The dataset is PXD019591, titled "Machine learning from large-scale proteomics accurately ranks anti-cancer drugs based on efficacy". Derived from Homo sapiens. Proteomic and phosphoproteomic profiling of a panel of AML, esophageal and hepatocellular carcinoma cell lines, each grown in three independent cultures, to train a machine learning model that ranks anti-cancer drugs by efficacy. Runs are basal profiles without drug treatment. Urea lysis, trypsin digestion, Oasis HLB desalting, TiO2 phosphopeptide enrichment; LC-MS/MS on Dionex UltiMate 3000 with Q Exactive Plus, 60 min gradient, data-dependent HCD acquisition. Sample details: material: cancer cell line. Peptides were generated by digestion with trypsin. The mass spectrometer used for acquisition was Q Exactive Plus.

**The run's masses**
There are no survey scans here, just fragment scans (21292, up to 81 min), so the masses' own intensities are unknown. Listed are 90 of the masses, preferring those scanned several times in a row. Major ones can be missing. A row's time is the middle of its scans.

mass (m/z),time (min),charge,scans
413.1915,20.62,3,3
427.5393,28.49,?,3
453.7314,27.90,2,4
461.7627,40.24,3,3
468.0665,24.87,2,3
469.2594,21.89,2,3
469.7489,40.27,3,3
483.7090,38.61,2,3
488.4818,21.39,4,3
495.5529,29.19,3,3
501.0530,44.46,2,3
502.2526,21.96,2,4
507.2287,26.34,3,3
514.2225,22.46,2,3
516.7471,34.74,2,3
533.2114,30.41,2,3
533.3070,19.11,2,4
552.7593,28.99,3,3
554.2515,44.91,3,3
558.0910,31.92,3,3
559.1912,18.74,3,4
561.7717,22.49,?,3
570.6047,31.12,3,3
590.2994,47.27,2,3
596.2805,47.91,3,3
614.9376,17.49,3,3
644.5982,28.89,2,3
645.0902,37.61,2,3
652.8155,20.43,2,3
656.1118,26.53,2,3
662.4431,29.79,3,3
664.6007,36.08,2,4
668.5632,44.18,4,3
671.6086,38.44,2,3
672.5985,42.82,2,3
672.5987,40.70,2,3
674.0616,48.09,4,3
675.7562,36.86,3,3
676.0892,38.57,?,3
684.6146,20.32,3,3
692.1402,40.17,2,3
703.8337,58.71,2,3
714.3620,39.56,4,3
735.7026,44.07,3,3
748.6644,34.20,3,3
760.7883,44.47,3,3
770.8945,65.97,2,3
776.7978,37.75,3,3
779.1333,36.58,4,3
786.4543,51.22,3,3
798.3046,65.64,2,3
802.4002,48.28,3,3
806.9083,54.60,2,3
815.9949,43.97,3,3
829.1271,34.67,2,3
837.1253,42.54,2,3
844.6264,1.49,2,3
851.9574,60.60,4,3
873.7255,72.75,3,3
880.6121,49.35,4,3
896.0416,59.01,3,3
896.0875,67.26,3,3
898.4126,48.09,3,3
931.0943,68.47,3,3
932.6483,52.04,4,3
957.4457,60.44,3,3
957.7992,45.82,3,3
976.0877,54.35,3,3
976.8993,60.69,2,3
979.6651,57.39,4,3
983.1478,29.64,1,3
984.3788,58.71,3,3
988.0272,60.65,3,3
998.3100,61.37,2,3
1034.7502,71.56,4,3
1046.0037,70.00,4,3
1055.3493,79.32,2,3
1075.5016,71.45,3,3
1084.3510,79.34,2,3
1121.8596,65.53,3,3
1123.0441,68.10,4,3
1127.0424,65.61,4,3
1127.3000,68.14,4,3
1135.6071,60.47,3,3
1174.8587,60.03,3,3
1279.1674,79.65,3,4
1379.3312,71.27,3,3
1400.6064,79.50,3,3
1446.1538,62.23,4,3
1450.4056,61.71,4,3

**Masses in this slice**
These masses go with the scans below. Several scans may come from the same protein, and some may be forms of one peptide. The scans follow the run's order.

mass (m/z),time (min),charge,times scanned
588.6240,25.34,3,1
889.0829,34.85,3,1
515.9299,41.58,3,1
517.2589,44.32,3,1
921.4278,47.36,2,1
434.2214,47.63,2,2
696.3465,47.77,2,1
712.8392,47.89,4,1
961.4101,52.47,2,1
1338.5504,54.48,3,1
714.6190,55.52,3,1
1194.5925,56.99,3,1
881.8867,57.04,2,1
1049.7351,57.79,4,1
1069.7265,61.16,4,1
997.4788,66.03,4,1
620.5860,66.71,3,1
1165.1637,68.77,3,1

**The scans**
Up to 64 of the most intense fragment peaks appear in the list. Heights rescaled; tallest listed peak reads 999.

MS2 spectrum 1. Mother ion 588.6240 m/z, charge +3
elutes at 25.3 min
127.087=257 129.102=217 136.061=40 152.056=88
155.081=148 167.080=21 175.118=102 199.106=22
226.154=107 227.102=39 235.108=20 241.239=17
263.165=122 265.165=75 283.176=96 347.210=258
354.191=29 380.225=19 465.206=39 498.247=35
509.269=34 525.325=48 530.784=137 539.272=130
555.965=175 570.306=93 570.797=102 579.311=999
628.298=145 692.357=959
Ions assigned: y1 +R 175.118 | y4 +PPR 525.325 | y4²⁺ 263.165 | y6²⁺ +PA 347.210 | y12²⁺ 628.298 | b2 +GP 155.081 | b3 +K 283.176 | b4 +P 380.225 | b5 +E 509.269 | y11-H3PO4²⁺ 530.784 | y12-H3PO4²⁺ 579.311 | y14-H3PO4²⁺ 692.357 | b3-H2O 265.165 | a2 127.087 | p-H3PO4³⁺ 555.965 | internal PE-CO 199.106 | internal PK 226.154 | internal PE 227.102
Putative peptide: GPKPEPPGSGS[Phospho]PAPPRR
ID confidence: 0.85
Next best: GPKPEPPGS[Phospho]GSPAPPRR (confidence 0.15)
The peaks do not settle the modification site.

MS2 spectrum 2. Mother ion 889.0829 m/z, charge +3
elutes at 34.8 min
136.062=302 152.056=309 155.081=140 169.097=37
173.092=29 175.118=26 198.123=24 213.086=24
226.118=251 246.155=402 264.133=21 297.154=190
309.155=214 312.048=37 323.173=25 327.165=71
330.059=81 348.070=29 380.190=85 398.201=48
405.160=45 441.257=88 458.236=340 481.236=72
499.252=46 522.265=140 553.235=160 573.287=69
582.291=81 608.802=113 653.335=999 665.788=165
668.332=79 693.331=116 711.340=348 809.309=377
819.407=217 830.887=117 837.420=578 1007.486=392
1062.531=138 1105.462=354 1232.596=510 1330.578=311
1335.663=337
Ions assigned: y1 +R 175.118 | y2 +A 246.155 | y4 +PD 458.236 | y7 +PSS[Phospho] 809.309 | y7²⁺ 405.160 | y10 +PAQ 1105.462 | y10²⁺ 553.235 | y13 +PGA 1330.578 | y13²⁺ 665.788 | b5 441.257 | b7 +PD 653.335 | b9 +PS 837.420 | b12 +PGA 1062.531 | b13²⁺ +T 582.291 | b15 +AT 1335.663 | b15²⁺ 668.332 | y5-H3PO4²⁺ 264.133 | y7-H3PO4 711.340 | y10-H3PO4 1007.486 | y13-H3PO4 1232.596 | b9-H2O 819.407 | b13-H2O²⁺ 573.287 | b14-H2O²⁺ 608.802 | internal PG 155.081 | internal AP 169.097 | internal AT 173.092 | internal QP-CO 198.123 | internal PD 213.086 | internal QP 226.118 | internal PAQ 297.154 | internal PGAP 323.173 | internal PGAT 327.165 | internal PGATA 398.201 | internal PAQPS 481.236 | internal PGATAT 499.252 | internal PGAPAQ 522.265
Putative peptide: VRGGAPDPSPGATATPGAPAQPSS[Phospho]PDAR
ID confidence: 0.80
Next best: VRGGAPDPSPGATATPGAPAQPS[Phospho]SPDAR (confidence 0.10)
The peaks do not settle the modification site.

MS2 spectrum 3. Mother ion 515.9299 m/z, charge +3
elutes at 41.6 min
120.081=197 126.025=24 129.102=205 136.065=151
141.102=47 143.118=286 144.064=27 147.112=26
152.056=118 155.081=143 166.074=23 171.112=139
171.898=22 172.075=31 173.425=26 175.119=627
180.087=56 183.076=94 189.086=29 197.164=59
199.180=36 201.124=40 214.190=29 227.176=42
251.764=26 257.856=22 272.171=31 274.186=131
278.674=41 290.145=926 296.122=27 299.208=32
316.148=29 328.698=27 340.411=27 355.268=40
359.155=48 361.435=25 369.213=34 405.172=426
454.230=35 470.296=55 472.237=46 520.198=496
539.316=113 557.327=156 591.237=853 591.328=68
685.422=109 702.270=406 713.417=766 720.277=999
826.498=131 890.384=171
Ions assigned: y1 +R 175.119 | y2 +D 290.145 | y3 +D 405.172 | y4 +D 520.198 | y5 +A 591.237 | y5²⁺ 296.122 | y6 +E 720.277 | y8 +GI 890.384 | b3 +KIL 355.268 | b4 +D 470.296 | b5 +S 557.327 | b6²⁺ +V 328.698 | b7 +G 713.417 | b8 +I 826.498 | y6-H2O 702.270 | b5-H2O 539.316 | a2 214.190 | a7 685.422 | internal GI-CO 143.118 | internal GI 171.112 | internal IL-CO 199.180 | internal IL 227.176 | internal LDS 316.148 | internal DSVG 359.155
Putative peptide: KILDSVGIEADDDR
ID confidence: 0.99

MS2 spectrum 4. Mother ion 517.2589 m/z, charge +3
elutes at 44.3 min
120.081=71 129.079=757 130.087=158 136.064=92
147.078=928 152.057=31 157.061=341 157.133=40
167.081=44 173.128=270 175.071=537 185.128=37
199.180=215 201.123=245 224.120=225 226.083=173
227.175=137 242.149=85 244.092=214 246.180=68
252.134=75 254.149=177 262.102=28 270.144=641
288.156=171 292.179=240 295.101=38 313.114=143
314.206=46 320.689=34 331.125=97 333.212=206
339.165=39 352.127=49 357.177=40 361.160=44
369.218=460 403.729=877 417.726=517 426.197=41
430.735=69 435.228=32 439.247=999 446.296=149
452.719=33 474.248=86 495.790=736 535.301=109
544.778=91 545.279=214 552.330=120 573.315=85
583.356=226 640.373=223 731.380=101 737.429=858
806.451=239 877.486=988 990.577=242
Ions assigned: y2 +VK 246.180 | y3 +S 333.212 | y4 +I 446.296 | y5 +H 583.356 | y5²⁺ 292.179 | y6 +G 640.373 | y6²⁺ 320.689 | y7 +P 737.429 | y7²⁺ 369.218 | y8²⁺ +S[Phospho] 452.719 | y10²⁺ +LA 544.778 | b2 +SS 175.071 | b3 +S 262.102 | y1-NH3 130.087 | y8-H3PO4 806.451 | y8-H3PO4²⁺ 403.729 | y9-H3PO4 877.486 | y9-H3PO4²⁺ 439.247 | y10-H3PO4 990.577 | y10-H3PO4²⁺ 495.790 | y11-H3PO4²⁺ 552.330 | b2-H2O 157.061 | b3-H2O 244.092 | b4-H2O 331.125 | a2 147.078 | internal LA-CO 157.133 | internal SL-CO 173.128 | internal LA 185.128 | internal LL-CO 199.180 | internal SL 201.123 | internal LL 227.175 | internal SSL-H2O 270.144 | internal SSL 288.156 | internal SLL 314.206 | internal LAS[Phospho] 352.127
Putative peptide: SSSSLLAS[Phospho]PGHISVK
ID confidence: 0.99

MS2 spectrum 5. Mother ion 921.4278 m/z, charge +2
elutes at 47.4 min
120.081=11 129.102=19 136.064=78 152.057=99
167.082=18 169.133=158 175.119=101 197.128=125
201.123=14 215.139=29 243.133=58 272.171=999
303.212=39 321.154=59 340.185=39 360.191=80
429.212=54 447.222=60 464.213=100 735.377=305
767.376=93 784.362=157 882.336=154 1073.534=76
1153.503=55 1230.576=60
Ions assigned: y1 +R 175.119 | y2 +P 272.171 | y7 735.377 | y11 1073.534 | b2 +LE 243.133 | b3 +P 340.185 | a2 215.139 | internal PV-CO 169.133 | internal PV 197.128 | internal PVY 360.191 | internal PPPGD 464.213
Putative peptide: LEPVYS[Phospho]PPGSPPPGDPR
ID confidence: 0.50
Next best: LEPVYSPPGS[Phospho]PPPGDPR (confidence 0.30); LEPVY[Phospho]SPPGSPPPGDPR (confidence 0.05)
The peaks do not settle the modification site.

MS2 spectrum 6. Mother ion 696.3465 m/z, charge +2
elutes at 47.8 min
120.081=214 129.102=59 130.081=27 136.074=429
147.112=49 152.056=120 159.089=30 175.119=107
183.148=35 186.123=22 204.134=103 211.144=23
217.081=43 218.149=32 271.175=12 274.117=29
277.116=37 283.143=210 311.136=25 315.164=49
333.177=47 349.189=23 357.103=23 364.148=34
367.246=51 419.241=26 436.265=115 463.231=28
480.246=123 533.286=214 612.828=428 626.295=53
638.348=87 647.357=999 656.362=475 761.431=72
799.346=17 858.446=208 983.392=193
Ions assigned: y1 +R 175.119 | y3 +MI 419.241 | y4 +N 533.286 | y7 +PLD 858.446 | b2 +PL 211.144 | b3 +R 367.246 | y2-NH3 271.175 | b4-H3PO4 436.265 | b7-H3PO4 761.431 | a2 183.148 | p-H3PO4²⁺ 647.357
Putative peptide: PLRS[Phospho]PLDNMIR
ID confidence: 0.99

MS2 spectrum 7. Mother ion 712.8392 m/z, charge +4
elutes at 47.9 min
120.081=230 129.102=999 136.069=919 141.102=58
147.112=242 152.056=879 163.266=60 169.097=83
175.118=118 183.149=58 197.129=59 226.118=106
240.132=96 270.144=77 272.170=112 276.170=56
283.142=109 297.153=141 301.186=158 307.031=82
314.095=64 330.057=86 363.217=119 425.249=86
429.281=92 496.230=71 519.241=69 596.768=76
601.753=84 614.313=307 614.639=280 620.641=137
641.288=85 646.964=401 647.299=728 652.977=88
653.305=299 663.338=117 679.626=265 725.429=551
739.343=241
Ions assigned: y1 +K 147.112 | y3 +PG 301.186 | y4 +K 429.281 | y7 +PAQ 725.429 | y7²⁺ 363.217 | y14³⁺ 496.230 | b2 +KF 276.170 | b10²⁺ 596.768 | b11²⁺ +L 653.305 | b13²⁺ +GD 739.343 | b18³⁺ 679.626 | y1-H2O 129.102 | internal PAQ 297.153 | internal PAQK 425.249 | F immonium 120.081
Putative peptide: KFPISSHLS[Phospho]DLGDVEEDSSPAQKPGK
ID confidence: 0.30
Next best: KFPISS[Phospho]HLSDLGDVEEDSSPAQKPGK (confidence 0.30); KFPIS[Phospho]SHLSDLGDVEEDSSPAQKPGK (confidence 0.20); KFPISSHLSDLGDVEEDSS[Phospho]PAQKPGK (confidence 0.05)
The peaks do not settle the modification site.

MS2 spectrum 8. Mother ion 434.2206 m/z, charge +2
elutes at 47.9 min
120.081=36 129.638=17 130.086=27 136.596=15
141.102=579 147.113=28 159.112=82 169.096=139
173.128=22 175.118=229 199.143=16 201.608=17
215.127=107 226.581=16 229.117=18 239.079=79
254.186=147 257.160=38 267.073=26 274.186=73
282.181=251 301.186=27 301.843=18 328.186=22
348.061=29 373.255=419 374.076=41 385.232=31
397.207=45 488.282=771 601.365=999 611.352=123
Ions assigned: y1 +R 175.118 | y2 +V 274.186 | y3 +V 373.255 | y4 +D 488.282 | y5 +L 601.365 | y5²⁺ 301.186 | b2 +S[Phospho]V 267.073 | y2-NH3 257.160 | b2-H3PO4 169.096 | b3-H3PO4 282.181 | b4-H3PO4 397.207 | a2 239.079 | p-H3PO4²⁺ 385.232 | internal VV 199.143 | internal LD 229.117 | internal VLD 328.186
Putative peptide: S[Phospho]VLDVVR
ID confidence: 0.99

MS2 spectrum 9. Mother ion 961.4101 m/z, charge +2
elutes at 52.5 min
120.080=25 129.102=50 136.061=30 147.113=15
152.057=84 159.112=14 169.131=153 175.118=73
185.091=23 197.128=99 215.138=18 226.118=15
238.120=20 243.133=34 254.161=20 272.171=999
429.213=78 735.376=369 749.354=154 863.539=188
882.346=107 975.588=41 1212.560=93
Ions assigned: y1 +R 175.118 | y2 +P 272.171 | y7 735.376 | b2 +LE 243.133 | y2-H2O 254.161 | a2 215.138 | internal PV 197.128
Putative peptide: LEPVYS[Phospho]PPGS[Phospho]PPPGDPR
ID confidence: 0.55
Next best: LEPVY[Phospho]S[Phospho]PPGSPPPGDPR (confidence 0.20); LEPVY[Phospho]SPPGS[Phospho]PPPGDPR (confidence 0.15)
The peaks do not settle the modification site.

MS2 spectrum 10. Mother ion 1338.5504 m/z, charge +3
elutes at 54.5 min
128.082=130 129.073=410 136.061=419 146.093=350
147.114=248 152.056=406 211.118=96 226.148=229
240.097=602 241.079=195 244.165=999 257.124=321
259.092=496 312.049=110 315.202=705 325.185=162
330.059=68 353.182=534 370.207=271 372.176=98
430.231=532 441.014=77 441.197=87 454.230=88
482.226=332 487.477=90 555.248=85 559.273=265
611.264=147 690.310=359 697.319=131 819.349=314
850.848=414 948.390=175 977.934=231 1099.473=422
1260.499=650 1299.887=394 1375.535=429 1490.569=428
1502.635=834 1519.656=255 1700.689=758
Ions assigned: y1 +K 147.114 | y2 +P 244.165 | y3 +A 315.202 | y4 +D 430.231 | y5 +E 559.273 | y6 +M 690.310 | y7 +E 819.349 | y8 +E 948.390 | b2 +QQ 257.124 | b3 +L 370.207 | b12 1519.656 | y11-H3PO4 1260.499 | y12-H3PO4 1375.535 | y13-H3PO4 1490.569 | y15-H3PO4 1700.689 | y15-H3PO4²⁺ 850.848 | b2-NH3 240.097 | b3-NH3 353.182 | b4-NH3 482.226 | b5-NH3 611.264 | b12-NH3 1502.635 | b16-H2O²⁺ 977.934 | b18-H2O²⁺ 1099.473 | internal EE-H2O 241.079 | internal EE 259.092 | internal NPL 325.185 | internal LEE 372.176 | internal PLDD 441.197 | internal PQID 454.230
Putative peptide: QQLEEEEENFSRPQIDENPLDDNS[Phospho]EEEMEDAPK
ID confidence: 0.90

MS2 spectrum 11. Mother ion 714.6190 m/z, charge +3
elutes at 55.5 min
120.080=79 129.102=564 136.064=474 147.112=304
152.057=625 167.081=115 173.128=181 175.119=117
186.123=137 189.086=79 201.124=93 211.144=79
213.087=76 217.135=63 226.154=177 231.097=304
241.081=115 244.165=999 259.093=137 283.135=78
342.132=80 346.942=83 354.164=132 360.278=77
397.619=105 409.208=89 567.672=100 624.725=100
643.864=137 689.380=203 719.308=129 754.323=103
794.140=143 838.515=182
Ions assigned: no assignments
Putative peptide: none found

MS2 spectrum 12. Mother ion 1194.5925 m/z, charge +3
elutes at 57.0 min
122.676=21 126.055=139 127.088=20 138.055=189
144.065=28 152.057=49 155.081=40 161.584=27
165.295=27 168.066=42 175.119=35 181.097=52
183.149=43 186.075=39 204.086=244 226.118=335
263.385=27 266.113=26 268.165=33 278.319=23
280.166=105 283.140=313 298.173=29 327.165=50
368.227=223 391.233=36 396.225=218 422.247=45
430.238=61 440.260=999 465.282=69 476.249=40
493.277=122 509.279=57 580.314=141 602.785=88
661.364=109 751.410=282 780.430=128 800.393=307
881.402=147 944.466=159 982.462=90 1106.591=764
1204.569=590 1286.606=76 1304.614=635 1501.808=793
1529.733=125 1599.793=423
Ions assigned: y1 +R 175.119 | y4 +PPA 440.260 | y11 1204.569 | y11²⁺ 602.785 | y15 1599.793 | y15²⁺ 800.393 | b8 881.402 | b9 +T 982.462 | b13 1304.614 | b15 +PQ 1529.733 | y5-H3PO4 509.279 | y6-H3PO4 580.314 | y8-H3PO4 780.430 | y11-H3PO4 1106.591 | y15-H3PO4 1501.808 | y15-H3PO4²⁺ 751.410 | b3-H2O 226.118 | b13-H2O 1286.606 | internal GP-CO 127.088 | internal GP 155.081 | internal GPL 268.165 | internal PQG 283.140 | internal PTQ 327.165 | internal QGPL 396.225 | internal PQGPL 493.277
Putative peptide: VSGEEELHTGPPAPQGPLSVPQGLPTQSLAS[Phospho]PPAR
ID confidence: 0.90

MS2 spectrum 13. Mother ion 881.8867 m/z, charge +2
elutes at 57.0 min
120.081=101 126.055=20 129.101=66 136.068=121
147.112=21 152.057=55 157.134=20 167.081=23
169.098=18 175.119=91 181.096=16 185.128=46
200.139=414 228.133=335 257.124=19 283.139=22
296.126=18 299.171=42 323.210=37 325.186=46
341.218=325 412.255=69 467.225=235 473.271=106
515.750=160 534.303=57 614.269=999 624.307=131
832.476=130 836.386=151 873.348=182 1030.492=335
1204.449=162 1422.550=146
Ions assigned: y1 +R 175.119 | y4 +PY[Phospho]V 614.269 | y7 +GSD 873.348 | y10 +SED 1204.449 | y12 +AF 1422.550 | b2 +NL 228.133 | b3 +I 341.218 | b4 +A 412.255 | b3-H2O 323.210 | a2 200.139 | internal IA-CO 157.134 | internal IA 185.128 | F immonium 120.081
Putative peptide: NLIAFSEDGSDPY[Phospho]VR
ID confidence: 0.98

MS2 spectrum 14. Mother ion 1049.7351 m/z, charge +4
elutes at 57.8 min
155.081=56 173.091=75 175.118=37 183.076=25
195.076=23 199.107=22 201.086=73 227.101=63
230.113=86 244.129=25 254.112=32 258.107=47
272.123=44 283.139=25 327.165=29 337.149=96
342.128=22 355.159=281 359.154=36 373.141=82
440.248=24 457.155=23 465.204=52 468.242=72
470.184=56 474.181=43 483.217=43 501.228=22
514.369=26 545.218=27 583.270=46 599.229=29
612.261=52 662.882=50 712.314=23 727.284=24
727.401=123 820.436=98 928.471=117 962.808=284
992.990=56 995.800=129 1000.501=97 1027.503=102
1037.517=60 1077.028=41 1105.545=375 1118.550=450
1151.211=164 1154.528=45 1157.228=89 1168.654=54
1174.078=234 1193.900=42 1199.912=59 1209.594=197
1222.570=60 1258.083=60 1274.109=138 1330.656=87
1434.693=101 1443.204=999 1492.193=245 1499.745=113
Ions assigned: y1 +R 175.118 | y4 +ILL 514.369 | y10 1168.654 | y11²⁺ +R 662.882 | y12²⁺ +E 727.401 | y14²⁺ +GE 820.436 | y16²⁺ +SE 928.471 | y17²⁺ +E 992.990 | y20²⁺ +GVS[Phospho] 1154.528 | y30³⁺ 1151.211 | b2 +EA 201.086 | b3 +A 272.123 | b5 +TQ 501.228 | y18-H3PO4²⁺ 1027.503 | y19-H3PO4²⁺ 1077.028 | y20-H3PO4²⁺ 1105.545 | y21-H3PO4²⁺ 1174.078 | y22-H3PO4²⁺ 1209.594 | y23-H3PO4²⁺ 1274.109 | y24-H3PO4²⁺ 1330.656 | b2-H2O 183.076 | b3-H2O 254.112 | b4-H2O 355.159 | b5-H2O 483.217 | b6-H2O 612.261 | b7-H2O 727.284 | a2 173.091 | a3 244.129 | internal PE-CO 199.107 | internal PE 227.101 | internal TQ 230.113 | internal QE 258.107 | internal EDP 342.128 | internal TQE 359.154 | internal PEQL 468.242 | internal QEDP 470.184 | internal TQED 474.181
Putative peptide: EAATQEDPEQLPELEAHGVS[Phospho]ESEGEERPVAEEEILLR
ID confidence: 0.98

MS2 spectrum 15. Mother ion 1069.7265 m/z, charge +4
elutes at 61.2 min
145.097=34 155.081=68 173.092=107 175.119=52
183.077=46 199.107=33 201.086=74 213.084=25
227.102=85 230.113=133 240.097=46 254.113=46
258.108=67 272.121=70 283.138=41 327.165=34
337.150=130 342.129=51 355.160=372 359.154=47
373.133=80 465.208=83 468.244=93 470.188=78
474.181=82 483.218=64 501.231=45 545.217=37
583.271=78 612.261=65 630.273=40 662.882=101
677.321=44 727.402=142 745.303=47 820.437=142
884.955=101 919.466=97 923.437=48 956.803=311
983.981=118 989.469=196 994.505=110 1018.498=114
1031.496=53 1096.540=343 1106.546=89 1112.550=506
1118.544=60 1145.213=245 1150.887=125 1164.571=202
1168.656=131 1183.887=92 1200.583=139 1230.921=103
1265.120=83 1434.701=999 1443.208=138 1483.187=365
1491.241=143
Relative to scan 14, the neutral mass is about 79.97 Da heavier. The peaks in common include scan 14's b2, b3, b5, y1, y10, y11²⁺, y12²⁺ and y14²⁺.
Ions assigned: y1 +R 175.119 | y10 1168.656 | y11²⁺ +R 662.882 | y12²⁺ +E 727.402 | y14²⁺ +GE 820.437 | y15²⁺ +E 884.955 | b2 +EA 201.086 | b3 +A 272.121 | b5 +TQ 501.231 | b6 +E 630.273 | b7 +D 745.303 | y16-H3PO4²⁺ 919.466 | y17-H3PO4²⁺ 983.981 | b2-H2O 183.077 | b3-H2O 254.113 | b4-H2O 355.160 | b5-H2O 483.218 | b6-H2O 612.261 | a2 173.092 | internal EDP 342.129 | internal TQE 359.154 | internal QED 373.133 | internal PEQL 468.244 | internal QEDP 470.188 | internal TQED 474.181 | internal PELEAH 677.321
Putative peptide: EAATQEDPEQLPELEAHGVS[Phospho]ES[Phospho]EGEERPVAEEEILLR
ID confidence: 0.90

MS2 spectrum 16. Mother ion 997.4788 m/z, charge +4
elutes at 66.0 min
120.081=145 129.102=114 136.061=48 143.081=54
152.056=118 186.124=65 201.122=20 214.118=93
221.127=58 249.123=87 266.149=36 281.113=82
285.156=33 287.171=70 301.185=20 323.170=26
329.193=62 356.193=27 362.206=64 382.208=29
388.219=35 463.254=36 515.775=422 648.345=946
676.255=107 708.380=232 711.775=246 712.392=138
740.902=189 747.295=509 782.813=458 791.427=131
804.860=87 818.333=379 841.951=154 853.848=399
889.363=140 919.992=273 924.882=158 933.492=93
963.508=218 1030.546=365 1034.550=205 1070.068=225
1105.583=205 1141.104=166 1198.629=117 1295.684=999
Ions assigned: no assignments
Putative peptide: no reliable match

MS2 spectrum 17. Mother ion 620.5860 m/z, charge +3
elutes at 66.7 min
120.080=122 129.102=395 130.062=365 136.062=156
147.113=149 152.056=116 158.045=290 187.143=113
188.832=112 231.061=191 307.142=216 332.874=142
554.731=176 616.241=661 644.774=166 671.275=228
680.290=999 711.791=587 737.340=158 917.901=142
Ions assigned: no assignments
Putative peptide: none found

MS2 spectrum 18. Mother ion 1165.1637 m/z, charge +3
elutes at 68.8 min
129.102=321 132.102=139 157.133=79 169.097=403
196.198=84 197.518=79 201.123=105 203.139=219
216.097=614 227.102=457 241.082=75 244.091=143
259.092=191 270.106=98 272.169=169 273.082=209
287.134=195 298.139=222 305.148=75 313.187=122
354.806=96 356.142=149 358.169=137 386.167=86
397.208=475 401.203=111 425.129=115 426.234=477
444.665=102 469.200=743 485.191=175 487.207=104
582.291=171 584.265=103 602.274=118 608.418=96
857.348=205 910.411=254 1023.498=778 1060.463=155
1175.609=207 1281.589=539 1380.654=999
Ions assigned: y1 +I 132.102 | y2 +A 203.139 | b4 426.234 | b8 910.411 | b9 +I 1023.498 | b11 +EE 1281.589 | b12 +V 1380.654 | y3-H2O 313.187 | y4-NH3 401.203 | internal SQA 287.134 | internal APE 298.139 | internal EPE 356.142 | internal DPAL 397.208 | internal EPEE 485.191 | internal EEVE 487.207
Putative peptide: KAPEPEEEIEEVEESEDEGEDPALDS[Phospho]LSQAI
ID confidence: 0.30
Next best: KAPEPEEEIEEVEES[Phospho]EDEGEDPALDSLSQAI (confidence 0.20); KAPEPEEEIEEVEESEDEGEDPALDSLS[Phospho]QAI (confidence 0.10)
The peaks do not settle the modification site.

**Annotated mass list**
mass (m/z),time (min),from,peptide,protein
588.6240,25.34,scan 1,GPKPEPPGSGS[Phospho]PAPPRR (site uncertain),GPATCH8
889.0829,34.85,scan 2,VRGGAPDPSPGATATPGAPAQPSS[Phospho]PDAR (site uncertain),ZBTB7A
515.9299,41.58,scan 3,KILDSVGIEADDDR,RPLP2
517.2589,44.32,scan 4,SSSSLLAS[Phospho]PGHISVK,ESYT2
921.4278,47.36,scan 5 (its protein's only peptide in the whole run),LEPVYS[Phospho]PPGSPPPGDPR (site uncertain),RPS6KA4 (rests on one peptide)
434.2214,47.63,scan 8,S[Phospho]VLDVVR,TUBB (or a close relative)
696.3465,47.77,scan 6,PLRS[Phospho]PLDNMIR,ETV6
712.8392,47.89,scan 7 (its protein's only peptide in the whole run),KFPISSHLS[Phospho]DLGDVEEDSSPAQKPGK (site uncertain),GRIP1 (or a close relative) (rests on one peptide)
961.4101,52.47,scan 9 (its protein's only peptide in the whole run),LEPVYS[Phospho]PPGS[Phospho]PPPGDPR (site uncertain),RPS6KA4 (rests on one peptide)
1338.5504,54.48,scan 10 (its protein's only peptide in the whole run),QQLEEEEENFSRPQIDENPLDDNS[Phospho]EEEMEDAPK,DNAJC21 (rests on one peptide)
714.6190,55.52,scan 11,unassigned,-
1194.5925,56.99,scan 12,VSGEEELHTGPPAPQGPLSVPQGLPTQSLAS[Phospho]PPAR,PPP6R1
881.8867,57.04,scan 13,NLIAFSEDGSDPY[Phospho]VR,ESYT2
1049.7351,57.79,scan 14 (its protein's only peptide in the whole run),EAATQEDPEQLPELEAHGVS[Phospho]ESEGEERPVAEEEILLR,UTP14A (rests on one peptide)
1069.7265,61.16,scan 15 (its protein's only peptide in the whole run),EAATQEDPEQLPELEAHGVS[Phospho]ES[Phospho]EGEERPVAEEEILLR,UTP14A (rests on one peptide)
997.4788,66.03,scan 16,unassigned,-
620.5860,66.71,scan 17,unassigned,-
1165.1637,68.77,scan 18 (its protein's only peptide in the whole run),KAPEPEEEIEEVEESEDEGEDPALDS[Phospho]LSQAI (only a guess),"ZCRB1, if the peptide is right (rests on one peptide)"

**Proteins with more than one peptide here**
- Scans 4 and 13: 2 peptides of Extended synaptotagmin-2 (ESYT2, A0FGR8). These scans cover residues 736-750 and 812-826 of its 921 residues.